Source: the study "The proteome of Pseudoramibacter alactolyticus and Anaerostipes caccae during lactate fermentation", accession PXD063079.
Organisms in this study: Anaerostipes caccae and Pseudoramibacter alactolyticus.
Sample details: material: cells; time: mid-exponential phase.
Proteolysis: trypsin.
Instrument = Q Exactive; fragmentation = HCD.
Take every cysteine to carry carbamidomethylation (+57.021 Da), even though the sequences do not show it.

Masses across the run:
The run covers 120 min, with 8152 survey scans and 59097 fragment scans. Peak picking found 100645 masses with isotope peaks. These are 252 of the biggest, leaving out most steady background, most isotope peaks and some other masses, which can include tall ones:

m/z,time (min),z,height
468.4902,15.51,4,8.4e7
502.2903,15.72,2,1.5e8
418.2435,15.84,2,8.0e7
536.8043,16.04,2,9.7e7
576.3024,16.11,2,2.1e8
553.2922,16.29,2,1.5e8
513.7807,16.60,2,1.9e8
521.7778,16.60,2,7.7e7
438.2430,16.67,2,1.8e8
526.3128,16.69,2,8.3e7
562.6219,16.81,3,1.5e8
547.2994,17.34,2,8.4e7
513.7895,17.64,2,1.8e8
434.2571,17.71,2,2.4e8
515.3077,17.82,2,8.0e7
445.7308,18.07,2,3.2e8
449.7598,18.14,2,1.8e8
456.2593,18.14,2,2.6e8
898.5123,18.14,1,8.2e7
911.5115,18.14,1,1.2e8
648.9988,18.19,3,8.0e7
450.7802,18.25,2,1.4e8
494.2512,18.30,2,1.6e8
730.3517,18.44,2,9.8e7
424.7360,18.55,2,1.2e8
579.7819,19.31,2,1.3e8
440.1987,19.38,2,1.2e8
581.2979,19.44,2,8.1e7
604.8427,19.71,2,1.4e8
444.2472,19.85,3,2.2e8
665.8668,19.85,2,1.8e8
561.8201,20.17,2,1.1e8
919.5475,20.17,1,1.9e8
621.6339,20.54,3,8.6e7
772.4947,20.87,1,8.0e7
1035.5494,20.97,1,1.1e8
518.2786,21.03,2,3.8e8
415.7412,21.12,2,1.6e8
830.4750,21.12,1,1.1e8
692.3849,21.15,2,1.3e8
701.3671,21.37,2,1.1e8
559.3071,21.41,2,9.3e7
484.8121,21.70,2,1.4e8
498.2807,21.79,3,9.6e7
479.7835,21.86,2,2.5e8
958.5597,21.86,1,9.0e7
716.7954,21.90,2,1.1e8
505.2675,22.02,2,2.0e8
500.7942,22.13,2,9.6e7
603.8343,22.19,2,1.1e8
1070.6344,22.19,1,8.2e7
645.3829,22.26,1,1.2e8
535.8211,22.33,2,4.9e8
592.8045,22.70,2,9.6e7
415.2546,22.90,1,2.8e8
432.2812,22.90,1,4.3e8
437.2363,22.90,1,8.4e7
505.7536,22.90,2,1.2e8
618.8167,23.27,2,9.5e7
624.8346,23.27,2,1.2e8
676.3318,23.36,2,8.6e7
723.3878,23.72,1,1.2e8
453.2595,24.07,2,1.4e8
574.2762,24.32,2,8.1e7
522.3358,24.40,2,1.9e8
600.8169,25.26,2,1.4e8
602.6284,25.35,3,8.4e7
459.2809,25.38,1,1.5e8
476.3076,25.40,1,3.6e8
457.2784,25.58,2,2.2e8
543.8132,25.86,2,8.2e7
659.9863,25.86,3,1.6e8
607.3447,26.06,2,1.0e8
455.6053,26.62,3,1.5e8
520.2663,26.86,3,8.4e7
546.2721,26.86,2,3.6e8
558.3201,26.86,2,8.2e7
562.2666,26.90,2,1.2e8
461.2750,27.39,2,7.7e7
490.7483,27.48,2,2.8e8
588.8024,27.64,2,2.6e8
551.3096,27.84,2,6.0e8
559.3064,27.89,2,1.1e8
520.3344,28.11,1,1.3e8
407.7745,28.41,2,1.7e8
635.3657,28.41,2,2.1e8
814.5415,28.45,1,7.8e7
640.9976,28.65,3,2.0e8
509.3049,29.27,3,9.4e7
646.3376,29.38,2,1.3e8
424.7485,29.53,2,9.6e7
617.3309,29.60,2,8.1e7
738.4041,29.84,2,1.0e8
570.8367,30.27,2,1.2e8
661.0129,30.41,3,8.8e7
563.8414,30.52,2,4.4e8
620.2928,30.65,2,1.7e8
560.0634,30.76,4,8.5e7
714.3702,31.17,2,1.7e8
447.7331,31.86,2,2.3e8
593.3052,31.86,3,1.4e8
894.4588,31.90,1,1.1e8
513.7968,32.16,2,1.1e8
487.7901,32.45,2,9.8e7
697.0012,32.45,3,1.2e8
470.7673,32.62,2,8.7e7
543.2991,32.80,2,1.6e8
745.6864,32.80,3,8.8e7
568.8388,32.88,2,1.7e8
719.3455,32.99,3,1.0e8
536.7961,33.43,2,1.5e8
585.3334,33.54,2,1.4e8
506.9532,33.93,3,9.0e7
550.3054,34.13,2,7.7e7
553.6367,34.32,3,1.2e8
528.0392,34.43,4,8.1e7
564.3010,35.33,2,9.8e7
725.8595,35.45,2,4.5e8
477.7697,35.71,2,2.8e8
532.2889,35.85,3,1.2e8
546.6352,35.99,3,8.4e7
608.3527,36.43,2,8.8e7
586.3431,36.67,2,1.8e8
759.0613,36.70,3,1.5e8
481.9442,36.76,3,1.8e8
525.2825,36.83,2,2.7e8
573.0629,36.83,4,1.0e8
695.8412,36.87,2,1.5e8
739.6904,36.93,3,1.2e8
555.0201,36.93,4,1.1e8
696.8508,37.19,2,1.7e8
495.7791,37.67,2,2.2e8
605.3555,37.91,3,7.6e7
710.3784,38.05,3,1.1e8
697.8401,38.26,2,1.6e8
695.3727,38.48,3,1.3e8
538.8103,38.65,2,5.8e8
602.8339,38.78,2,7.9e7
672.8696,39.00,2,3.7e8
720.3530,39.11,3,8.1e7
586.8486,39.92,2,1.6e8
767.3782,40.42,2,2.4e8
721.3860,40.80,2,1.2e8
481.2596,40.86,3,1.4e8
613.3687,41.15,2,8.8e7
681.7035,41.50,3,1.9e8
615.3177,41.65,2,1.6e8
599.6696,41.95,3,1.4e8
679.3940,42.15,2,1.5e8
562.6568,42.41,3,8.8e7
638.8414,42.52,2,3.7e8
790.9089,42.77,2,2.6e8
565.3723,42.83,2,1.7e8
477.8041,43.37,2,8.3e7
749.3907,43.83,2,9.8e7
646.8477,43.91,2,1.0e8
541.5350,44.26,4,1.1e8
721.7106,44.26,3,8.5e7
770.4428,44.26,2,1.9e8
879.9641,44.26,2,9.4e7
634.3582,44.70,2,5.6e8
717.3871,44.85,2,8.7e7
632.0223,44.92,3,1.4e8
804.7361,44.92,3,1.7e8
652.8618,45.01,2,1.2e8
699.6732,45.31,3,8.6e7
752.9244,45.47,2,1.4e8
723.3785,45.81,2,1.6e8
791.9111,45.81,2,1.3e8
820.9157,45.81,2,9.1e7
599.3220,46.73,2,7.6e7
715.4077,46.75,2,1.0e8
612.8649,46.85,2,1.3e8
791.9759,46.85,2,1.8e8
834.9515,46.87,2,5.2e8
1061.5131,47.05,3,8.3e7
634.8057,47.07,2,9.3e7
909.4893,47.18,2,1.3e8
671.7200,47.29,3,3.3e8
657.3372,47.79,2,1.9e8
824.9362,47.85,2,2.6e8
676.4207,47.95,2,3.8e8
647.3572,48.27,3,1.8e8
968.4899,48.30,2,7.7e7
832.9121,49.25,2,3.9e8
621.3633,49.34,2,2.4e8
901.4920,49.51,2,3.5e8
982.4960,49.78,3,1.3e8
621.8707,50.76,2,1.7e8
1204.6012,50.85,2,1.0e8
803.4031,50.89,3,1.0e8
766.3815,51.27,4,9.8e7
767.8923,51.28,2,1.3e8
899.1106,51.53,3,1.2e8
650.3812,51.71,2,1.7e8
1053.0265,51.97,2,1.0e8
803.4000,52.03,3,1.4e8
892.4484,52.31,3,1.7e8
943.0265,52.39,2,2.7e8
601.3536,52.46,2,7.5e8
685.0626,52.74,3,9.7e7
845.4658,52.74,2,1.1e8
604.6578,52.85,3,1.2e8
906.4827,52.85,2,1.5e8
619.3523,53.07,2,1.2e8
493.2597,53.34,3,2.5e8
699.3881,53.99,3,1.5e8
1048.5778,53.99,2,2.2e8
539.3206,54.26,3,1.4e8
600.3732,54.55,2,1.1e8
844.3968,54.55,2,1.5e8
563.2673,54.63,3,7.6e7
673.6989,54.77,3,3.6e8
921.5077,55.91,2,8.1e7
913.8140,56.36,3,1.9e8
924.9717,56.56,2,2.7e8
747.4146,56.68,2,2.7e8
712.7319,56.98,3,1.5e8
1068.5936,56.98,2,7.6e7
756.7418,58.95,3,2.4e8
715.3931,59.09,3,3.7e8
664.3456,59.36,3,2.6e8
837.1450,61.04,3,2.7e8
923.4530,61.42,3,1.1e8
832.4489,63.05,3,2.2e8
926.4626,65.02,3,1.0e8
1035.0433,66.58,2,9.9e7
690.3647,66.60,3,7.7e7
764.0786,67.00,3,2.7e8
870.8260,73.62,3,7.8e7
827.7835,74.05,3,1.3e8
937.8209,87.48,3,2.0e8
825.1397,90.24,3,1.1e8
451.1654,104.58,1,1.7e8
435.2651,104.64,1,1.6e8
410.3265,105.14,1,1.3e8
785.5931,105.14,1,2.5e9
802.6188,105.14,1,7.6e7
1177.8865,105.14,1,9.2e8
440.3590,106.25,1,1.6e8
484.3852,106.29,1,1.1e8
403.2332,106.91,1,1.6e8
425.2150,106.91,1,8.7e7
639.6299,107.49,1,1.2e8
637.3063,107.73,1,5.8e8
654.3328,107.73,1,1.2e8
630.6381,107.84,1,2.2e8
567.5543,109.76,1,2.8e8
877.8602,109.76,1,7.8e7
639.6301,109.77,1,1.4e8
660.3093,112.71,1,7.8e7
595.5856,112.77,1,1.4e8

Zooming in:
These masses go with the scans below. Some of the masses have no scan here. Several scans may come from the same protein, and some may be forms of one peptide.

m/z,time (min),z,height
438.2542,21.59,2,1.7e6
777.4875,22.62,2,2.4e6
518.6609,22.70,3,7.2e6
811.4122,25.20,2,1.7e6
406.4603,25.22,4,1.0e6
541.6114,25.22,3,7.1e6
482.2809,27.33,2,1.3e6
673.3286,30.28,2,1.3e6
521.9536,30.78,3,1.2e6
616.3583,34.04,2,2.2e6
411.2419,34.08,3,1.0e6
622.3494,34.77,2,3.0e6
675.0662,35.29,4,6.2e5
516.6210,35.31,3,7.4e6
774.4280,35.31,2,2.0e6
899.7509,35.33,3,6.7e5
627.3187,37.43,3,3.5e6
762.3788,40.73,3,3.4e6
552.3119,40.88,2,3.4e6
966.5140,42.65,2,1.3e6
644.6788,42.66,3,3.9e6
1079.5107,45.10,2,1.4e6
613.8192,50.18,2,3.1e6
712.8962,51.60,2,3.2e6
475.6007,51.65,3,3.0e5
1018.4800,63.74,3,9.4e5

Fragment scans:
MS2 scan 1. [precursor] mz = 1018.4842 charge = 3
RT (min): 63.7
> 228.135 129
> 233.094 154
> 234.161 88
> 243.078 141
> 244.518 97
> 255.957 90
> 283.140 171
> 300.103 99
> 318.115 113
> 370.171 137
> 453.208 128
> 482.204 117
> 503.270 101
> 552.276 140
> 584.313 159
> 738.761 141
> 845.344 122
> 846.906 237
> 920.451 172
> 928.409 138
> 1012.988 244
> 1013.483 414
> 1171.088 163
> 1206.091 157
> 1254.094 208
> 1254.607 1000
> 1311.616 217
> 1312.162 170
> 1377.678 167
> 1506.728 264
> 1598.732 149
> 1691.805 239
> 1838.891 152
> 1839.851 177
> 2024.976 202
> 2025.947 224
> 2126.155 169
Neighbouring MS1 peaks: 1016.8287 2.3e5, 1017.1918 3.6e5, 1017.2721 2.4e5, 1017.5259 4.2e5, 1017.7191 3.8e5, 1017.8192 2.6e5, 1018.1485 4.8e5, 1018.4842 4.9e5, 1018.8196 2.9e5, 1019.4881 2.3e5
Identified fragments: 552.276 (y4), 1377.678 (y12), 1691.805 (y15 +WGA), 1838.891 (y16 +F), 2024.976 (y17 +W), 1012.988 (y17++), 1206.091 (y21++), 1254.607 (y22++ +P), 1311.616 (y23++ +N), 318.115 (b3 +EMG), 243.078 (b2-H2O), 300.103 (b3-H2O), 233.094 (a2), 228.135 (int(LN)), 283.140 (int(NPA)), 1013.483 (y17++ 13C)
Possible sequences:
1) EMGLNPAN(deam)SIWFWGAGTRPALDDFEEK selected as M+1, probability 85%
2) none of these, probability 15%

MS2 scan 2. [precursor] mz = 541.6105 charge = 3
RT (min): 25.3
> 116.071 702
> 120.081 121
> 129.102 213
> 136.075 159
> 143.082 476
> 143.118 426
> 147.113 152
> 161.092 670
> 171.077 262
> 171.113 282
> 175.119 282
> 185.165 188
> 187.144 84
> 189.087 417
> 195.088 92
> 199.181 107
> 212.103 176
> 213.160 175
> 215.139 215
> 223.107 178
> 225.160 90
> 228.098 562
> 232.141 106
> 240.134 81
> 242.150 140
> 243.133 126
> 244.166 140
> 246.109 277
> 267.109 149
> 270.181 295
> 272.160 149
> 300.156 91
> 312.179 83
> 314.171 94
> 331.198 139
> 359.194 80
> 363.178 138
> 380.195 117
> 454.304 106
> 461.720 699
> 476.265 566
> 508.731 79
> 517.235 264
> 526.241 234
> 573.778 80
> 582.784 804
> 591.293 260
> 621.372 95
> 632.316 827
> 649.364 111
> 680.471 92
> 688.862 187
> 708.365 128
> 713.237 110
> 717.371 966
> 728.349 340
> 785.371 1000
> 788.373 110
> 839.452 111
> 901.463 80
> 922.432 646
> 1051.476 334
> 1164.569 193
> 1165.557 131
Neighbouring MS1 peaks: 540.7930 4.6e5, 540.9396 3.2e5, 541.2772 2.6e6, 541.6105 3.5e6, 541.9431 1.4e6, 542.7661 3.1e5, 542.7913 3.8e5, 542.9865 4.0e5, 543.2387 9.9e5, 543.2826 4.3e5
Identified fragments: 175.119 (y1 +R), 232.141 (y2 +G), 363.178 (y3 +M), 476.265 (y4 +L), 591.293 (y5 +D), 728.349 (y6 +H), 785.371 (y7 +G), 922.432 (y8 +H), 461.720 (y8++), 1051.476 (y9 +E), 526.241 (y9++), 1164.569 (y10 +L), 582.784 (y10++), 632.316 (y11++ +V), 688.862 (y12++ +L), 717.371 (y13++ +G), 189.087 (b2 +ST), 246.109 (b3 +G), 359.194 (b4 +L), 573.778 (b11++), 517.235 (y9-H2O++), 708.365 (y13-H2O++), 171.077 (b2-H2O), 228.098 (b3-H2O), 161.092 (a2), 331.198 (a4), 143.118 (int(GL-CO)), 171.113 (int(GL)), 185.165 (int(LV-CO)), 195.088 (int(HG)), 213.160 (int(LV)), 215.139 (int(LE-CO)), 243.133 (int(LE)), 267.109 (int(EH)), 270.181 (int(GLV)), 272.160 (int(TGL)), 380.195 (int(LEH))
Possible sequences:
1) STGLVLEHGHDLMGR selected as M+1, probability 99%

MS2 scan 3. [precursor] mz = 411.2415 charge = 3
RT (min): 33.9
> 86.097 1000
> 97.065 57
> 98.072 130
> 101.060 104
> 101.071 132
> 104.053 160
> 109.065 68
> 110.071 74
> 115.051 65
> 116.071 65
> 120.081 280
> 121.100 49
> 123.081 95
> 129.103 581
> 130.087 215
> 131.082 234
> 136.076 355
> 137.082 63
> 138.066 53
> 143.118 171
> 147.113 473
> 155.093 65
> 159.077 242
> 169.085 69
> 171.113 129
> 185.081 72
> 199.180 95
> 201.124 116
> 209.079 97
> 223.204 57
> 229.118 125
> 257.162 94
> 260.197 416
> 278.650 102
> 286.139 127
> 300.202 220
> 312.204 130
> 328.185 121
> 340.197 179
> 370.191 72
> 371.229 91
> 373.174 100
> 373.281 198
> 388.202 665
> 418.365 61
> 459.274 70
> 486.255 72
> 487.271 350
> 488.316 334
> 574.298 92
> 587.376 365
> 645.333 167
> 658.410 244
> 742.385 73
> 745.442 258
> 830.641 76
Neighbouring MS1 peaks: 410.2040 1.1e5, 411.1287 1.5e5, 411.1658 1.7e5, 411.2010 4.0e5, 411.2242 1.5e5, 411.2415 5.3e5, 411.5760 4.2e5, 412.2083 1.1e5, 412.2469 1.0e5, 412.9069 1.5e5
Identified fragments: 147.113 (y1 +K), 260.197 (y2 +L), 373.281 (y3 +L), 488.316 (y4 +D), 587.376 (y5 +V), 658.410 (y6 +A), 745.442 (y7 +S), 257.162 (b3 +KGA), 388.202 (b4 +M), 487.271 (b5 +V), 574.298 (b6 +S), 645.333 (b7 +A), 129.103 (y1-H2O), 130.087 (y1-NH3), 120.081 (b3-H2O++), 370.191 (b4-H2O), 278.650 (b6-H2O++), 459.274 (a5), 131.082 (int(SA-CO)), 143.118 (int(AV-CO)), 159.077 (int(SA)), 171.113 (int(AV)), 201.124 (int(DL-CO)), 229.118 (int(DL)), 286.139 (int(AVD)), 328.185 (int(VDL)), 373.174 (int(SAVD)), 86.097 (imm L/I), 104.053 (imm M)
Possible sequences:
1) KGAMVSAVDLLK, probability 99%

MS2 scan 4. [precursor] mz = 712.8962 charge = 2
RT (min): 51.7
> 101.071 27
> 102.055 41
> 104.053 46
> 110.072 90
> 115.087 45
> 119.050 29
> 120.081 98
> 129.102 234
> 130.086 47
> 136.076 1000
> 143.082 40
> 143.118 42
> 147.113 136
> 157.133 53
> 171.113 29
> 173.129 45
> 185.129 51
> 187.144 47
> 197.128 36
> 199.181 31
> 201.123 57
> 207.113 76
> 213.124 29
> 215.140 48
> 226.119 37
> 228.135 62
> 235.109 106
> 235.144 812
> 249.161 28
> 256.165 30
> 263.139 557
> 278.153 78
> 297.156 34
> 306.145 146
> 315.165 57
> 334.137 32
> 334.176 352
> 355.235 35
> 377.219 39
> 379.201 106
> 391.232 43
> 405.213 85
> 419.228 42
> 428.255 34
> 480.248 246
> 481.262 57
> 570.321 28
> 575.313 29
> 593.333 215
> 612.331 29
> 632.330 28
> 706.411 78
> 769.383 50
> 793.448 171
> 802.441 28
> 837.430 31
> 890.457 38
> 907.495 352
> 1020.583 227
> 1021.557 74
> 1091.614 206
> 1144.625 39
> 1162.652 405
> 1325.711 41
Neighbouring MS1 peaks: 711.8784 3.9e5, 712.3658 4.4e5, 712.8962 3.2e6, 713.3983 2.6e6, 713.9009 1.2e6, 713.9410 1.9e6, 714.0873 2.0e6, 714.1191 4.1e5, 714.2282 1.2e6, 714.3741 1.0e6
Identified fragments: 147.113 (y1 +K), 278.153 (y2 +M), 379.201 (y3 +T), 480.248 (y4 +T), 593.333 (y5 +L), 706.411 (y6 +I), 793.448 (y7 +S), 907.495 (y8 +N), 1020.583 (y9 +L), 1091.614 (y10 +A), 1162.652 (y11 +A), 1325.711 (y12 +Y), 263.139 (b2 +VY), 334.176 (b3 +A), 405.213 (b4 +A), 129.102 (y1-H2O), 130.086 (y1-NH3), 890.457 (y8-NH3), 235.144 (a2), 377.219 (a4), 115.087 (int(AA-CO)), 143.082 (int(AA)), 157.133 (int(AL-CO)), 173.129 (int(SI-CO)), 185.129 (int(AL)), 187.144 (int(LT-CO)), 197.128 (int(LT-H2O)), 201.123 (int(SI)), 207.113 (int(YA-CO)), 215.140 (int(LT)), 228.135 (int(LN)), 235.109 (int(YA)), 256.165 (int(AAL)), 297.156 (int(LNS-H2O)), 306.145 (int(YAA)), 315.165 (int(LNS)), 419.228 (int(YAAL)), 104.053 (imm M), 136.076 (imm Y)
Possible sequences:
1) VYAALNSILTTMK, probability 99%

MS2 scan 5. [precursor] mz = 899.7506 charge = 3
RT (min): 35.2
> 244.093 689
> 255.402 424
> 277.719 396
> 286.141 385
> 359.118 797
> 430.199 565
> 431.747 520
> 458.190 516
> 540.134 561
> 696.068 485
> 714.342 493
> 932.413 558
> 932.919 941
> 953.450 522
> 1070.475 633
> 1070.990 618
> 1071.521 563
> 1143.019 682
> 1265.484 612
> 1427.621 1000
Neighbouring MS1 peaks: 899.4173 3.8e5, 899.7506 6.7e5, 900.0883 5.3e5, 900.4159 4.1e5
Identified fragments: 1427.621 (y13), 932.413 (y17++), 1070.475 (y19++ +YI), 244.093 (b3 +DGA), 359.118 (b4 +D), 458.190 (b5 +V), 286.141 (int(ADV)), 932.919 (y17++ 13C)
Possible sequences:
1) DGADVVYIHVEAPDEMGHQGSVENK selected as M+1, probability 90%

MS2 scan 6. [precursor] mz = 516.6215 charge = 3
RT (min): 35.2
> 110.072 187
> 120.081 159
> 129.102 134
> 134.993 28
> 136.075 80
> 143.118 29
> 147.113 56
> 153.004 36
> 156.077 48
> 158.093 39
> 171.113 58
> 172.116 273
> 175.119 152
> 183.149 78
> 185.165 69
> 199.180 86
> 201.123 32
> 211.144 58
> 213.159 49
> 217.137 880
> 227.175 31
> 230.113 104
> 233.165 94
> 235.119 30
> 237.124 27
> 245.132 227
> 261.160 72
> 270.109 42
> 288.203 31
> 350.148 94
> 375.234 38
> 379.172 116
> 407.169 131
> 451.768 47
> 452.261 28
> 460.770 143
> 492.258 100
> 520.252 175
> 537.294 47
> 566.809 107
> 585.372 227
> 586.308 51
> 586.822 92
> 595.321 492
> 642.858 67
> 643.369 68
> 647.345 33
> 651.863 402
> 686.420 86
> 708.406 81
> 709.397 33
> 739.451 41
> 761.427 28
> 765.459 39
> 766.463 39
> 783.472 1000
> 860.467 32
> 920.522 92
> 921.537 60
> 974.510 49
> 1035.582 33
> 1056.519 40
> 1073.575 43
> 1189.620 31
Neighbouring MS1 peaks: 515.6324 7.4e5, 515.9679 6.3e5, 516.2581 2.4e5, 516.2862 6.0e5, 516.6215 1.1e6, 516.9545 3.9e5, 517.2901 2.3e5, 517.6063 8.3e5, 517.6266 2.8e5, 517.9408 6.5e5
Identified fragments: 175.119 (y1 +R), 288.203 (y2 +I), 375.234 (y3 +S), 585.372 (y5 +PI), 686.420 (y6 +T), 783.472 (y7 +P), 460.770 (y8++ +H), 566.809 (y10++ +PD), 595.321 (y11++ +G), 651.863 (y12++ +I), 708.406 (y13++ +L), 245.132 (b2 +ML), 158.093 (y1-NH3), 765.459 (y7-H2O), 451.768 (y8-H2O++), 452.261 (y8-NH3++), 642.858 (y12-H2O++), 217.137 (a2), 143.118 (int(IG-CO)), 171.113 (int(IG)), 183.149 (int(PI-CO)), 199.180 (int(LI-CO)), 201.123 (int(IS)), 211.144 (int(PI)), 227.175 (int(LI)), 235.119 (int(HP)), 270.109 (int(GPD)), 350.148 (int(PDH)), 407.169 (int(GPDH)), 110.072 (imm H), 766.463 (y7-H2O 13C)
Possible sequences:
1) MLIGPDHPTPISIR selected as M+1, probability 99%

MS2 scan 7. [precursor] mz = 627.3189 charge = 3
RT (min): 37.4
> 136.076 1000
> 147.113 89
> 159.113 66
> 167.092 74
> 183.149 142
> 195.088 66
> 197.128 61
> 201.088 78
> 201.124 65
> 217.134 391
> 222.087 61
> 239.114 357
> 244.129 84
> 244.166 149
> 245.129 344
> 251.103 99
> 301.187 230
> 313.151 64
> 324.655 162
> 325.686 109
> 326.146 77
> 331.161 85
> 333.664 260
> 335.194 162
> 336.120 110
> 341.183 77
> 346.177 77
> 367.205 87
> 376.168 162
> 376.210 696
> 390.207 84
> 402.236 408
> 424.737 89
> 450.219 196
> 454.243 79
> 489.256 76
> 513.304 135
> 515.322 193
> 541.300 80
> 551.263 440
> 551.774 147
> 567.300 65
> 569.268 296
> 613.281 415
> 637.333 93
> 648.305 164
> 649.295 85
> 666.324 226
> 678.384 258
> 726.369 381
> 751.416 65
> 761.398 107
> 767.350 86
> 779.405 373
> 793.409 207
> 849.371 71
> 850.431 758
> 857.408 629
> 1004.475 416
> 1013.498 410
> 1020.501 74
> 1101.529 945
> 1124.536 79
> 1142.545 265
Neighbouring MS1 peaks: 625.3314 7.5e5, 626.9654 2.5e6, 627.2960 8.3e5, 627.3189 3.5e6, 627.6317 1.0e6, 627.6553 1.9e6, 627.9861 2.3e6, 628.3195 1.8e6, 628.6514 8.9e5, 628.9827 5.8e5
Identified fragments: 147.113 (y1 +K), 335.194 (y3 +ST), 450.219 (y4 +D), 613.281 (y5 +Y), 726.369 (y6 +I), 857.408 (y7 +M), 1004.475 (y8 +F), 1101.529 (y9 +P), 551.263 (y9++), 239.114 (b2 +TH), 326.146 (b3 +S), 454.243 (b4 +K), 569.268 (b5 +D), 666.324 (b6 +P), 333.664 (b6++), 779.405 (b7 +I), 390.207 (b7++), 648.305 (b6-H2O), 649.295 (b6-NH3), 324.655 (b6-H2O++), 761.398 (b7-H2O), 751.416 (a7), 217.134 (int(PF-CO)), 244.129 (int(KD)), 245.129 (int(PF)), 313.151 (int(SKD-H2O)), 331.161 (int(SKD)), 341.183 (int(KDP)), 376.168 (int(PFM)), 489.256 (int(IPFM)), 136.076 (imm Y)
Possible sequences:
1) THSKDPIPFMIYDSTK, probability 90%

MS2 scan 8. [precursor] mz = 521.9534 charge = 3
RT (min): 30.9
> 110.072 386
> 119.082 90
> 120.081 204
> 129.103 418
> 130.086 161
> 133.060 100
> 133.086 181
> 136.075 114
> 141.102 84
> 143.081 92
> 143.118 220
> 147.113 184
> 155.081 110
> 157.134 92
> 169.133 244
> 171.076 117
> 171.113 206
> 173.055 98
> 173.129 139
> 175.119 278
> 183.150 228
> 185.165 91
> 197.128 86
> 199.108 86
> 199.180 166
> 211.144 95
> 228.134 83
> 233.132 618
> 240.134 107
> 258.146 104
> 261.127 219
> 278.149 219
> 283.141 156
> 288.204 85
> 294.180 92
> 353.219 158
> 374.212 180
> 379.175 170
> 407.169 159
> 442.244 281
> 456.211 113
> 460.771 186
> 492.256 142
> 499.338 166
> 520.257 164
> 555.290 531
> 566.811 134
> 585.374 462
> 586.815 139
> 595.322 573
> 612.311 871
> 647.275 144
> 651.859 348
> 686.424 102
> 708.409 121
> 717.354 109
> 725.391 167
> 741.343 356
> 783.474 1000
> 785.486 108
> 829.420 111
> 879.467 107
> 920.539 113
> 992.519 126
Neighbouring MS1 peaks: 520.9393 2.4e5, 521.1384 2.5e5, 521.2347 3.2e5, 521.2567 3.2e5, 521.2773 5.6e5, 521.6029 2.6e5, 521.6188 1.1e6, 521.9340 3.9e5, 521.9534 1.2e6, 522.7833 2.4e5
Identified fragments: 175.119 (y1 +R), 288.204 (y2 +I), 585.374 (y5 +PIS), 686.424 (y6 +T), 783.474 (y7 +P), 920.539 (y8 +H), 460.771 (y8++), 566.811 (y10++ +PD), 595.322 (y11++ +G), 651.859 (y12++ +I), 708.409 (y13++ +L), 261.127 (b2 +M(ox)L), 374.212 (b3 +I), 586.815 (y11-NH3++), 197.128 (b2-CH4SO), 233.132 (a2), 407.169 (int(GPDH)), 110.072 (imm H)
Possible sequences:
1) M(ox)LIGPDHPTPISIR selected as M+1, probability 99%

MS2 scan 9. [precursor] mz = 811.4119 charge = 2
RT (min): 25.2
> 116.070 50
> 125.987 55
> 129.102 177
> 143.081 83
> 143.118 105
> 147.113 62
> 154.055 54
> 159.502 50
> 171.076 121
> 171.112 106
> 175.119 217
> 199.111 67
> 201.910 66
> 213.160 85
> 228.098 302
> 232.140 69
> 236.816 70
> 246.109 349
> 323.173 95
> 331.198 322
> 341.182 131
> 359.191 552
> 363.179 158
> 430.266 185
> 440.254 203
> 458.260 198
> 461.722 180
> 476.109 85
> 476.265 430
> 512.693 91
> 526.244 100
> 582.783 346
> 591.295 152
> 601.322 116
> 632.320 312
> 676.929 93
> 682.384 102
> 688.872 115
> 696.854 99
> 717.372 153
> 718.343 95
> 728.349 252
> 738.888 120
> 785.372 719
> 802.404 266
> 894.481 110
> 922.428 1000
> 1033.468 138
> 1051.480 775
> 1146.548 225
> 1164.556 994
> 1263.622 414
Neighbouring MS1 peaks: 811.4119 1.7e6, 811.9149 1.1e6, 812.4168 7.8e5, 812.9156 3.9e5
Identified fragments: 175.119 (y1 +R), 232.140 (y2 +G), 363.179 (y3 +M), 476.265 (y4 +L), 591.295 (y5 +D), 728.349 (y6 +H), 785.372 (y7 +G), 922.428 (y8 +H), 461.722 (y8++), 1051.480 (y9 +E), 526.244 (y9++), 1164.556 (y10 +L), 582.783 (y10++), 1263.622 (y11 +V), 632.320 (y11++), 688.872 (y12++ +L), 717.372 (y13++ +G), 246.109 (b3 +STG), 359.191 (b4 +L), 458.260 (b5 +V), 894.481 (b9), 1146.548 (b11 +HD), 1033.468 (y9-H2O), 171.076 (b2-H2O), 228.098 (b3-H2O), 341.182 (b4-H2O), 440.254 (b5-H2O), 682.384 (b7-H2O), 331.198 (a4), 430.266 (a5), 802.404 (precursor-H2O++), 143.118 (int(GL-CO)), 171.112 (int(GL)), 213.160 (int(LV))
Possible sequences:
1) STGLVLEHGHDLMGR, probability 99%

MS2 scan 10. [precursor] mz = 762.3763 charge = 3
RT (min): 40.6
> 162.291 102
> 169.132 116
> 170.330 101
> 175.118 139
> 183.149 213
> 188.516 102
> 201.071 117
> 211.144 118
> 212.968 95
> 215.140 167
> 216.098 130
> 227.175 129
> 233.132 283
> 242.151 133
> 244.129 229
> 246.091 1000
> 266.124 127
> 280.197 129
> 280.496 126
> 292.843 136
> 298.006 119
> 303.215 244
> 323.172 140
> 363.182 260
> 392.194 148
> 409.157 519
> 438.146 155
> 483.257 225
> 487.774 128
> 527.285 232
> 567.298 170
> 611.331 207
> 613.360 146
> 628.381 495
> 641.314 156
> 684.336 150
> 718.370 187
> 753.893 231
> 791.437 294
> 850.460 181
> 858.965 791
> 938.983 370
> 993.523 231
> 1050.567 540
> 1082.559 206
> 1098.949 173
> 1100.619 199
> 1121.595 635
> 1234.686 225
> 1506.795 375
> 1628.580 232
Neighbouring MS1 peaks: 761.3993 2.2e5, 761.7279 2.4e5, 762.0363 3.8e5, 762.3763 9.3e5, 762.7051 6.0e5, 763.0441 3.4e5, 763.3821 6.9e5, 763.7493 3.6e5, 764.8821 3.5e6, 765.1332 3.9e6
Identified fragments: 303.215 (y2 +RK), 628.381 (y5 +PLD), 791.437 (y6 +Y), 993.523 (y8 +TT), 1050.567 (y9 +G), 1121.595 (y10 +A), 1234.686 (y11 +L), 1506.795 (y15), 753.893 (y15++), 858.965 (y17++ +PL), 938.983 (y18++ +C), 246.091 (b2 +MN), 409.157 (b3 +Y), 850.460 (y17-NH3++), 183.149 (int(PL-CO)), 211.144 (int(PL)), 216.098 (int(SGA)), 242.151 (int(GAL)), 438.146 (int(NYC)), 483.257 (int(PLGSGA))
Possible sequences:
1) MNYCPLGSGALAGTTYPLDRK, probability 99%

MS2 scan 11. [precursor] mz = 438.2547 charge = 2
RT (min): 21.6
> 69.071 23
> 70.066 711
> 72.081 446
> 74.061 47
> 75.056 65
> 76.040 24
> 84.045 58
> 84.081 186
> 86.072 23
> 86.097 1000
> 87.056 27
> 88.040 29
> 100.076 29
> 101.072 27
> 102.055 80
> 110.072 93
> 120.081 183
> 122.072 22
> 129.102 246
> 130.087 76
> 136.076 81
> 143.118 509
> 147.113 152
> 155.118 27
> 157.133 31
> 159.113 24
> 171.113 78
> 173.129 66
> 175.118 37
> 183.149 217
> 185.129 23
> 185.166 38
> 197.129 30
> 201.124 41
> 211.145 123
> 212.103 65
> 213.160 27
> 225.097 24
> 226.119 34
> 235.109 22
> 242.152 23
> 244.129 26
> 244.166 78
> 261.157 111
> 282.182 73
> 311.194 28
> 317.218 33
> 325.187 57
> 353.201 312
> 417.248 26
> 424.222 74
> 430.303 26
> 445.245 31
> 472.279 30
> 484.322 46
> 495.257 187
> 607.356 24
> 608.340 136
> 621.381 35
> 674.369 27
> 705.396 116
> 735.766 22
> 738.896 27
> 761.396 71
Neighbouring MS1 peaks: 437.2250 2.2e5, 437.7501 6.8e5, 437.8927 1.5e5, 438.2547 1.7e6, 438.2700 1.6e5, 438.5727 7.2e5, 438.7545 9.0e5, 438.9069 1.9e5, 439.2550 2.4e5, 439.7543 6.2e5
Identified fragments: 147.113 (y1 +K), 261.157 (y2 +N), 424.222 (y3 +Y), 495.257 (y4 +A), 608.340 (y5 +L), 705.396 (y6 +P), 353.201 (y6++), 171.113 (b2 +GI), 129.102 (y1-H2O), 130.087 (y1-NH3), 244.129 (y2-NH3), 143.118 (a2), 157.133 (int(LA-CO)), 183.149 (int(IP-CO)), 185.129 (int(LA)), 211.145 (int(IP)), 235.109 (int(AY)), 282.182 (int(PLA)), 445.245 (int(PLAY)), 70.066 (imm P), 84.081 (imm K-NH3), 86.097 (imm L/I), 87.056 (imm N), 136.076 (imm Y)
Possible sequences:
1) GIPLAYNK, probability 99%

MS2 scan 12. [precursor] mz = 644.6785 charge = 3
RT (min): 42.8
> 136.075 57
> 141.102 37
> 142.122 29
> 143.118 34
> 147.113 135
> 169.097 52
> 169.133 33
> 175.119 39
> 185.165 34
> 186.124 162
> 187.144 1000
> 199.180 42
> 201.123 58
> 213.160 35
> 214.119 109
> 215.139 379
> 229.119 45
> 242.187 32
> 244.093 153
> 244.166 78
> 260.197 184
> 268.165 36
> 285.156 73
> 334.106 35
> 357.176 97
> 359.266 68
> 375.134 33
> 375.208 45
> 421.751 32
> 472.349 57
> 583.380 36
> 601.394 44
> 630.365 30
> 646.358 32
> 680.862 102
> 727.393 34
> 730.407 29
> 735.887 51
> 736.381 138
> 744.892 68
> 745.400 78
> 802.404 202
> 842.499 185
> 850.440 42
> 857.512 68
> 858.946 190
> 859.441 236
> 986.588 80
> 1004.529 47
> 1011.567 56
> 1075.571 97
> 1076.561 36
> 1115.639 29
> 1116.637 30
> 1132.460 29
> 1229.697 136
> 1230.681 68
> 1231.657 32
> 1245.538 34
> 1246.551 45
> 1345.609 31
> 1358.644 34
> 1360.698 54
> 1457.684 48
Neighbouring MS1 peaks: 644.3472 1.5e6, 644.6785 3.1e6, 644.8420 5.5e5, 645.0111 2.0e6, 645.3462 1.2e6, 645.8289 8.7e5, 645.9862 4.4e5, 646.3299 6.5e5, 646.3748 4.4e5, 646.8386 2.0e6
Identified fragments: 147.113 (y1 +K), 260.197 (y2 +L), 359.266 (y3 +V), 472.349 (y4 +L), 601.394 (y5 +E), 986.588 (y8 +EQK), 1115.639 (y9 +E), 680.862 (y11++ +MN), 744.892 (y12++ +Q), 802.404 (y13++ +D), 858.946 (y14++ +I), 215.139 (b2 +TL), 242.187 (y2-H2O), 583.380 (y5-H2O), 735.887 (y12-H2O++), 736.381 (y12-NH3++), 850.440 (y14-NH3++), 187.144 (a2), 185.165 (int(LV-CO)), 201.123 (int(ID-CO)), 213.160 (int(LV)), 229.119 (int(ID)), 244.093 (int(DQ)), 357.176 (int(IDQ)), 375.134 (int(DQM)), 745.400 (y12++ 13C), 859.441 (y14++ 13C), 1116.637 (y9 13C)
Possible sequences:
1) TLIDQMNEEQKELVLK selected as M+1, probability 99%

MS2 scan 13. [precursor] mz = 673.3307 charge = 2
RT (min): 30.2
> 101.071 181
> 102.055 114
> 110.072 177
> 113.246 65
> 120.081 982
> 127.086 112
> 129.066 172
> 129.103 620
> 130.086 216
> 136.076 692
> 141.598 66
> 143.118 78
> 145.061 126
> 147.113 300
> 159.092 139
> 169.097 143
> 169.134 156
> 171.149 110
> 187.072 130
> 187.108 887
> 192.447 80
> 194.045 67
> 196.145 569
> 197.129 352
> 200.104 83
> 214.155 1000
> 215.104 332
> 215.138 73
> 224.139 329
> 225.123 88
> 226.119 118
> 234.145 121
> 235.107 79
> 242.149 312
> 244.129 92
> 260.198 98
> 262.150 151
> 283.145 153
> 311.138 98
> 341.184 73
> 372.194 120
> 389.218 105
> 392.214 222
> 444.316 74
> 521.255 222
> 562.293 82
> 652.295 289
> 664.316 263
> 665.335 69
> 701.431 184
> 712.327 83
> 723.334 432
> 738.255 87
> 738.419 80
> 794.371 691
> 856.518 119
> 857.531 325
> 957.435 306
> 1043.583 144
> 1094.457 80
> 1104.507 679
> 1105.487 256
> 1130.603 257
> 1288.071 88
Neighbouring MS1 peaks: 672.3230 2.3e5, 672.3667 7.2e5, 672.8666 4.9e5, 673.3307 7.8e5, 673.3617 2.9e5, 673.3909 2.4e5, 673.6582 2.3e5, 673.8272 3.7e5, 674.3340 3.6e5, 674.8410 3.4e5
Identified fragments: 147.113 (y1 +K), 234.145 (y2 +S), 392.214 (y4 +GT), 521.255 (y5 +E), 652.295 (y6 +M), 723.334 (y7 +A), 794.371 (y8 +A), 957.435 (y9 +Y), 1104.507 (y10 +F), 242.149 (b2 +QI), 389.218 (b3 +F), 129.103 (y1-H2O), 130.086 (y1-NH3), 224.139 (b2-H2O), 225.123 (b2-NH3), 372.194 (b3-NH3), 101.071 (a1), 214.155 (a2), 664.316 (precursor-H2O++), 187.072 (int(EG)), 235.107 (int(YA)), 283.145 (int(FY-CO)), 311.138 (int(FY)), 102.055 (imm E), 120.081 (imm F), 136.076 (imm Y)
Possible sequences:
1) QIFYAAMEGTSK, probability 99%

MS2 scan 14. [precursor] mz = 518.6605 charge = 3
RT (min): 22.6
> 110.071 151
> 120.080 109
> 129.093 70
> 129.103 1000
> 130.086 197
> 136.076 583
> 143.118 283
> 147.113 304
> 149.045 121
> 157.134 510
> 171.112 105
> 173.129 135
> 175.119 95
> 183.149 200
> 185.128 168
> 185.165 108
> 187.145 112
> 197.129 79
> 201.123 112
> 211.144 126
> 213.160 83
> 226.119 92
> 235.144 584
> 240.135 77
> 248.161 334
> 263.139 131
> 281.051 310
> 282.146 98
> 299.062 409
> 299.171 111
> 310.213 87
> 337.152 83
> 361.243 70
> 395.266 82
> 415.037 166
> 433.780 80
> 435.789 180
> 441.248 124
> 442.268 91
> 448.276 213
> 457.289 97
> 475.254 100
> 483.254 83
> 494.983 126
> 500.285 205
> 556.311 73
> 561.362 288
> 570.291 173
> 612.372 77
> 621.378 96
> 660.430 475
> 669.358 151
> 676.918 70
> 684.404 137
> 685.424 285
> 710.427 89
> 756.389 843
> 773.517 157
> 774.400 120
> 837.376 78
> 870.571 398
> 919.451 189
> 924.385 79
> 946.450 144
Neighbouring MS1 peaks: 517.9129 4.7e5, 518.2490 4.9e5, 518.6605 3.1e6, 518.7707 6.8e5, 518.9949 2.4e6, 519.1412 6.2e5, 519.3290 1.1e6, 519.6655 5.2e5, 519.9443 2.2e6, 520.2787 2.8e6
Identified fragments: 147.113 (y1 +K), 248.161 (y2 +T), 361.243 (y3 +I), 448.276 (y4 +S), 561.362 (y5 +I), 660.430 (y6 +V), 773.517 (y7 +I), 870.571 (y8 +P), 435.789 (y8++), 621.378 (y11++ +ENK), 685.424 (y12++ +K), 457.289 (y12+++), 494.983 (y13+++ +L), 185.128 (b2 +AL), 442.268 (b4 +KE), 556.311 (b5 +N), 684.404 (b6 +K), 129.103 (y1-H2O), 130.086 (y1-NH3), 612.372 (y11-H2O++), 676.918 (y12-NH3++), 157.134 (a2), 310.213 (int(PIV)), 500.285 (int(KENK))
Possible sequences:
1) ALKENKPIVISITK, probability 99%

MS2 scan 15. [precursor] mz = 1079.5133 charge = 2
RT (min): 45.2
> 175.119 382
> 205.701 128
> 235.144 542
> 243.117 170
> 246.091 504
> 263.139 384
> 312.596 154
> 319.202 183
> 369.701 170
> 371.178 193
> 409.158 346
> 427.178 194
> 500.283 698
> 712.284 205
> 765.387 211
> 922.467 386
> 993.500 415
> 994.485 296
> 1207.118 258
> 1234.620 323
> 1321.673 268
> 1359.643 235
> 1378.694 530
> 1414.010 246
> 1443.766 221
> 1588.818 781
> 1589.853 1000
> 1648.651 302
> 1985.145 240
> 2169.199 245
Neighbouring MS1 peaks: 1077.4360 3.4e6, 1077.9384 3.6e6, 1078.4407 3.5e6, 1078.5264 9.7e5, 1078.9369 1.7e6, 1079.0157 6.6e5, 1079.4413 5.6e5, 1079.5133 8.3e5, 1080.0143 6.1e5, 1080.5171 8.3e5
Identified fragments: 175.119 (y1 +R), 500.283 (y4 +PLD), 922.467 (y8), 993.500 (y9 +A), 1321.673 (y13), 1378.694 (y14 +G), 1588.818 (y16 +PL), 246.091 (b2 +MN), 409.158 (b3 +Y)
Possible sequences:
1) MNYCPLGSGALAGTTYPLDR selected as M+1, probability 99%

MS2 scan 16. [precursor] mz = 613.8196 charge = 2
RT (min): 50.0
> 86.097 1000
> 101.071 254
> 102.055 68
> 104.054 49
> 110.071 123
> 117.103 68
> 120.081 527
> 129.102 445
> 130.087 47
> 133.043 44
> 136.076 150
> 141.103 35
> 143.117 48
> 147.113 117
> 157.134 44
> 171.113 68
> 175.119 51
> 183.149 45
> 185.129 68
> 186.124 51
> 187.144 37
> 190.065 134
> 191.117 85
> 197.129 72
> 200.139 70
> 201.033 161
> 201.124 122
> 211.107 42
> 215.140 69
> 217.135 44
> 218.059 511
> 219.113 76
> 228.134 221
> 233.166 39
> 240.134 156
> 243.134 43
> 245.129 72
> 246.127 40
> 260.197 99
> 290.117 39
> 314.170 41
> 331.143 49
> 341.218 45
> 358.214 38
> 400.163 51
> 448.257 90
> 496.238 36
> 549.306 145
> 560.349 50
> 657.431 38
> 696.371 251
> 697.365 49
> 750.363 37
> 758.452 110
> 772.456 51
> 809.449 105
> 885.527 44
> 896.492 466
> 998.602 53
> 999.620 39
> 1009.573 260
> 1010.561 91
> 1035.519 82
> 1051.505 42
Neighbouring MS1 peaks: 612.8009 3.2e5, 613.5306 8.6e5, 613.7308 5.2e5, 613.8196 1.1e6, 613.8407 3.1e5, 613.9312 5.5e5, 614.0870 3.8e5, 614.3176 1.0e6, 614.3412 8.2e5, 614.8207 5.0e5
Identified fragments: 147.113 (y1 +K), 260.197 (y2 +I), 448.257 (y4 +GM), 549.306 (y5 +T), 696.371 (y6 +F), 809.449 (y7 +L), 896.492 (y8 +S), 1009.573 (y9 +L), 218.059 (b2 +GC), 331.143 (b3 +L), 129.102 (y1-H2O), 130.087 (y1-NH3), 400.163 (b4-H2O), 190.065 (a2), 201.124 (int(LS)), 217.135 (int(MI-CO)), 245.129 (int(MI)), 290.117 (int(TGM)), 86.097 (imm L/I), 104.054 (imm M), 120.081 (imm F), 133.043 (imm C(cam))
Possible sequences:
1) GCLSLFTGMIK, probability 99%

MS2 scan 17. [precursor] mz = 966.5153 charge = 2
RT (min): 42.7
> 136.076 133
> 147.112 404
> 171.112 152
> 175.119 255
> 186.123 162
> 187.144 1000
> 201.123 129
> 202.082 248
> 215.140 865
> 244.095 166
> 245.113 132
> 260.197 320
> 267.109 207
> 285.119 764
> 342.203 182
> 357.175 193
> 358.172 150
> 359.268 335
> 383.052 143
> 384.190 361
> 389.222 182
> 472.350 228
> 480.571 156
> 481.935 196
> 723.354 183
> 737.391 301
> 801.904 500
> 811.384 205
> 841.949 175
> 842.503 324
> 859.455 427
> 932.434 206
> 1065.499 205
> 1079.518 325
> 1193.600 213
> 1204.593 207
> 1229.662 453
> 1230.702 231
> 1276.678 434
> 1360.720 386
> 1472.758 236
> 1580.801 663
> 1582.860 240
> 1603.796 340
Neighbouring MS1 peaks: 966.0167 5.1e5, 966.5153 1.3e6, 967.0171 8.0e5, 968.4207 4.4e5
Identified fragments: 147.112 (y1 +K), 260.197 (y2 +L), 359.268 (y3 +V), 472.350 (y4 +L), 1229.662 (y10), 1360.720 (y11 +M), 1603.796 (y13 +DQ), 215.140 (b2 +TL), 187.144 (a2), 342.203 (int(LID)), 357.175 (int(IDQ))
Possible sequences:
1) TLIDQMNEEQKELVLK selected as M+1, probability 99%

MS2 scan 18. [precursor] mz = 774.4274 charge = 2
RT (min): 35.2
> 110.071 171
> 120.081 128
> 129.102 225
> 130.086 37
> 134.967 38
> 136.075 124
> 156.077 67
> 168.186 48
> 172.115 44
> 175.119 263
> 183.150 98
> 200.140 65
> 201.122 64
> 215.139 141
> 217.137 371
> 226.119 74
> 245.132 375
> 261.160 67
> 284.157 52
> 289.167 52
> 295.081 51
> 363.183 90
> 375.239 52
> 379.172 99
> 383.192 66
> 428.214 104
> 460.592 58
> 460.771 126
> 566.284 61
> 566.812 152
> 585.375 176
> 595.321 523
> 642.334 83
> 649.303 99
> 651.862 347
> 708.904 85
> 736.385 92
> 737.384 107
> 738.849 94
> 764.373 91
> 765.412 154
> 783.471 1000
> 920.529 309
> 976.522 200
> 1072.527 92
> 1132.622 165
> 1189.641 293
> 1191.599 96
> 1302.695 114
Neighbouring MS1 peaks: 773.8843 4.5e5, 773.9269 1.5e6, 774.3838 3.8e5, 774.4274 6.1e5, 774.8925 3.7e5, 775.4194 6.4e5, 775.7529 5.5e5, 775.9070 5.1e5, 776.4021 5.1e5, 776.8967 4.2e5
Identified fragments: 175.119 (y1 +R), 375.239 (y3 +SI), 585.375 (y5 +PI), 783.471 (y7 +PT), 920.529 (y8 +H), 460.771 (y8++), 1132.622 (y10 +PD), 566.812 (y10++), 1189.641 (y11 +G), 595.321 (y11++), 1302.695 (y12 +I), 651.862 (y12++), 245.132 (b2 +ML), 764.373 (b7), 217.137 (a2), 736.385 (a7), 765.412 (precursor-NH3++), 201.122 (int(IS)), 383.192 (int(IGPD)), 110.071 (imm H), 737.384 (a7 13C)
Possible sequences:
1) MLIGPDHPTPISIR selected as M+1, probability 99%

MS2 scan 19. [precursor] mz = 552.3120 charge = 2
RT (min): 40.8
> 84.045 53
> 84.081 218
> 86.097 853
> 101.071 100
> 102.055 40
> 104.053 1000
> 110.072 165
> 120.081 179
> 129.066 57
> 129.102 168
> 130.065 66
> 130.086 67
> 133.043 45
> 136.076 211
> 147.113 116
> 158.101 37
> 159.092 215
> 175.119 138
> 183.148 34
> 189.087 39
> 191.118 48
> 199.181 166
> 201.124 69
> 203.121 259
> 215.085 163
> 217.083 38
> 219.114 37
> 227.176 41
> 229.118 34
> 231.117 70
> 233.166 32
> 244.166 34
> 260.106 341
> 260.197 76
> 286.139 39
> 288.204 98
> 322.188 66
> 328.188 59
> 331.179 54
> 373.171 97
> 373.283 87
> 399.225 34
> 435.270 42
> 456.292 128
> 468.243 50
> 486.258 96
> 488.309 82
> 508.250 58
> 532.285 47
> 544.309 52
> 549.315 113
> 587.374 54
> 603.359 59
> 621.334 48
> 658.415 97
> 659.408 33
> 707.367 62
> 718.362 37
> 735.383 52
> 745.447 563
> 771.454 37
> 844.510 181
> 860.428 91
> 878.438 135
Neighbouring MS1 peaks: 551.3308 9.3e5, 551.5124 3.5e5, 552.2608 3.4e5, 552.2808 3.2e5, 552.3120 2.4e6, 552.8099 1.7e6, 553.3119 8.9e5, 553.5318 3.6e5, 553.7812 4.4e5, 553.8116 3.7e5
Relative to scan 3, this peptide measures about 128.09 Da lighter. Shared peaks include that scan's y1, y2, y3, y4, y5, y6 and y7. Shifted by that mass: scan 3's b3 to 129.066 (b2 here), b4 to 260.106 (b3 here).
Identified fragments: 147.113 (y1 +K), 260.197 (y2 +L), 373.283 (y3 +L), 488.309 (y4 +D), 587.374 (y5 +V), 658.415 (y6 +A), 745.447 (y7 +S), 844.510 (y8 +V), 129.066 (b2 +GA), 260.106 (b3 +M), 129.102 (y1-H2O), 130.086 (y1-NH3), 101.071 (a2), 199.181 (int(LL-CO)), 201.124 (int(DL-CO)), 203.121 (int(MV-CO)), 227.176 (int(LL)), 229.118 (int(DL)), 231.117 (int(MV)), 286.139 (int(AVD)), 328.188 (int(VDL)), 373.171 (int(SAVD)), 399.225 (int(AVDL)), 84.081 (imm K-NH3), 86.097 (imm L/I), 104.053 (imm M)
Possible sequences:
1) GAMVSAVDLLK, probability 99%

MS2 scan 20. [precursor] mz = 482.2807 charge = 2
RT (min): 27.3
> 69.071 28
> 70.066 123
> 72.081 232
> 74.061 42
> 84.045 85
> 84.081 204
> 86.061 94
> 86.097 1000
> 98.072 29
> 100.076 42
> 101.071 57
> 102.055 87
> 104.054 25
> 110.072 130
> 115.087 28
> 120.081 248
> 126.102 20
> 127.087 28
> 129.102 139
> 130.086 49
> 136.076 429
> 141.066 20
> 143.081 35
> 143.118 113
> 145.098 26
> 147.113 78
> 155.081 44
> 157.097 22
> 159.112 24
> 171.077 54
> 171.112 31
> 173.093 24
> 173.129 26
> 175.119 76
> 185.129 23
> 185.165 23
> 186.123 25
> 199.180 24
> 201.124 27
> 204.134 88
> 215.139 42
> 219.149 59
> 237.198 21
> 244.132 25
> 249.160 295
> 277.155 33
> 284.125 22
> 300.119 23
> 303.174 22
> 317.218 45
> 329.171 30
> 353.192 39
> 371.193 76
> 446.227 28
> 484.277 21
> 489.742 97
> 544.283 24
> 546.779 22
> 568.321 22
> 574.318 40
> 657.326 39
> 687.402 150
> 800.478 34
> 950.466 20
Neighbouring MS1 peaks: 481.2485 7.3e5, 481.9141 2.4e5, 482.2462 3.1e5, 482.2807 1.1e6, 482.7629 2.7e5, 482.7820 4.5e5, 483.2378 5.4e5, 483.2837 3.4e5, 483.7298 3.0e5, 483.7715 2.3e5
Identified fragments: 147.113 (y1 +K), 204.134 (y2 +G), 317.218 (y3 +L), 574.318 (y5 +EQ), 687.402 (y6 +I), 800.478 (y7 +I), 277.155 (b2 +YI), 129.102 (y1-H2O), 130.086 (y1-NH3), 186.123 (y2-H2O), 249.160 (a2), 143.118 (int(LG-CO)), 171.112 (int(LG)), 371.193 (int(IEQ)), 484.277 (int(IIEQ)), 84.045 (imm E-H2O), 84.081 (imm K-NH3), 86.097 (imm L/I), 101.071 (imm Q), 102.055 (imm E), 136.076 (imm Y)
Possible sequences:
1) YIIEQLGK, probability 99%

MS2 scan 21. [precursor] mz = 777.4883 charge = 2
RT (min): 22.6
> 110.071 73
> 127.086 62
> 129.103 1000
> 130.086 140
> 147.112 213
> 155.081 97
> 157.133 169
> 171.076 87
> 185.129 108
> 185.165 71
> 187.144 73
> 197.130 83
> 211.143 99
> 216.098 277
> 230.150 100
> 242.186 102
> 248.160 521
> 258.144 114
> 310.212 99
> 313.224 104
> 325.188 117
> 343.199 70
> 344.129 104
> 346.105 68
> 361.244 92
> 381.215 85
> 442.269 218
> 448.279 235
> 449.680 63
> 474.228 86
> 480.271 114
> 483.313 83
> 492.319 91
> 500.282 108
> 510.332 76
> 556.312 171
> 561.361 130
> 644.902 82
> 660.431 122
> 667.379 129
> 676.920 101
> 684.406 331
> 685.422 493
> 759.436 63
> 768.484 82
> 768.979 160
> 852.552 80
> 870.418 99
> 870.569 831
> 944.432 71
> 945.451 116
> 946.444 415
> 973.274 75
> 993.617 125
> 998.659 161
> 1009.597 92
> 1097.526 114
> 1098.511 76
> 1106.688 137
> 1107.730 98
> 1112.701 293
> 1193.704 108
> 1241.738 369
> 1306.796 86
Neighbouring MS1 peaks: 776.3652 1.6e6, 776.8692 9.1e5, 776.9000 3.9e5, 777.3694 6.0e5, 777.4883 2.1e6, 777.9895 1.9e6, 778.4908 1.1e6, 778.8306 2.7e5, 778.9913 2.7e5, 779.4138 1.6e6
The same neutral mass as scan 14, at another charge and at about the same time. The peaks in common include scan 14's y1, y2, y3, y4, y5, y6, y8 and y12++.
Identified fragments: 147.112 (y1 +K), 248.160 (y2 +T), 361.244 (y3 +I), 448.279 (y4 +S), 561.361 (y5 +I), 660.431 (y6 +V), 870.569 (y8 +PI), 998.659 (y9 +K), 1112.701 (y10 +N), 1241.738 (y11 +E), 685.422 (y12++ +K), 185.129 (b2 +AL), 313.224 (b3 +K), 442.269 (b4 +E), 556.312 (b5 +N), 684.406 (b6 +K), 993.617 (b9 +PIV), 1106.688 (b10 +I), 1193.704 (b11 +S), 1306.796 (b12 +I), 129.103 (y1-H2O), 130.086 (y1-NH3), 230.150 (y2-H2O), 852.552 (y8-H2O), 676.920 (y12-NH3++), 667.379 (b6-NH3), 644.902 (b12-H2O++), 157.133 (a2), 768.484 (precursor-H2O++), 768.979 (precursor-NH3++), 211.143 (int(PI)), 242.186 (int(LK)), 258.144 (int(KE)), 310.212 (int(PIV)), 500.282 (int(KENK)), 510.332 (int(PIVIS))
Possible sequences:
1) ALKENKPIVISITK, probability 99%

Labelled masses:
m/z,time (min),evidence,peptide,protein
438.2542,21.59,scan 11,GIPLAYNK,argH
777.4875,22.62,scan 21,ALKENKPIVISITK,Heme-degrading domain-containing protein (B0MDH5)
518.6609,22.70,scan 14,ALKENKPIVISITK,Heme-degrading domain-containing protein (B0MDH5)
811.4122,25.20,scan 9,STGLVLEHGHDLMGR,Homoserine kinase (B0MH06)
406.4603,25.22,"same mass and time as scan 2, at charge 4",STGLVLEHGHDLMGR selected as M+1,Homoserine kinase (B0MH06)
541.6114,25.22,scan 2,STGLVLEHGHDLMGR selected as M+1,Homoserine kinase (B0MH06)
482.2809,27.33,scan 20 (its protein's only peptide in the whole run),YIIEQLGK,era (rests on one peptide)
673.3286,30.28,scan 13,QIFYAAMEGTSK,Heme-degrading domain-containing protein (B0MDH5)
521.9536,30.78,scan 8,M(ox)LIGPDHPTPISIR selected as M+1,Homoserine kinase (B0MH06)
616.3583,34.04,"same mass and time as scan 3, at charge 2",KGAMVSAVDLLK,Homoserine kinase (B0MH06)
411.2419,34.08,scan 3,KGAMVSAVDLLK,Homoserine kinase (B0MH06)
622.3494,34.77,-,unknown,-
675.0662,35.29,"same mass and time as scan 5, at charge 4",DGADVVYIHVEAPDEMGHQGSVENK selected as M+1,Homoserine kinase (B0MH06)
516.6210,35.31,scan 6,MLIGPDHPTPISIR selected as M+1,Homoserine kinase (B0MH06)
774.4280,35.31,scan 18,MLIGPDHPTPISIR selected as M+1,Homoserine kinase (B0MH06)
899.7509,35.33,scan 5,DGADVVYIHVEAPDEMGHQGSVENK selected as M+1,Homoserine kinase (B0MH06)
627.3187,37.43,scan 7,THSKDPIPFMIYDSTK,Homoserine kinase (B0MH06)
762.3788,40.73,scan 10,MNYCPLGSGALAGTTYPLDRK,argH
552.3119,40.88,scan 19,GAMVSAVDLLK,Homoserine kinase (B0MH06)
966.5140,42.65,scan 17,TLIDQMNEEQKELVLK selected as M+1,Heme-degrading domain-containing protein (B0MDH5)
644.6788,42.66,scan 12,TLIDQMNEEQKELVLK selected as M+1,Heme-degrading domain-containing protein (B0MDH5)
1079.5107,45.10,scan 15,MNYCPLGSGALAGTTYPLDR selected as M+1,argH
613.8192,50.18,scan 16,GCLSLFTGMIK,argH
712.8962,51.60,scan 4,VYAALNSILTTMK,argH
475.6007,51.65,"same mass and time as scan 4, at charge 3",VYAALNSILTTMK,argH
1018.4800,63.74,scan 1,EMGLNPAN(deam)SIWFWGAGTRPALDDFEEK selected as M+1,Homoserine kinase (B0MH06)

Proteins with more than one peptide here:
- Scans 1, 2, 3, 5, 6, 7, 8, 9, 18 and 19: 7 peptides of Homoserine kinase (ANACAC_03243, B0MH06, Anaerostipes caccae). These scans cover residues 206-232, 236-247, 285-309, 337-366 and 381-395 of its 399 residues.
- Scans 4, 10, 11, 15 and 16: 5 peptides of Argininosuccinate lyase (argH, B0MCF2, Anaerostipes caccae). These scans cover residues 190-210, 299-319 and 337-347 of its 459 residues.
- Scans 12, 13, 14, 17 and 21: 3 peptides of Heme-degrading domain-containing protein (ANACAC_01618, B0MDH5, Anaerostipes caccae). These scans cover residues 6-21, 39-52 and 56-67 of its 154 residues.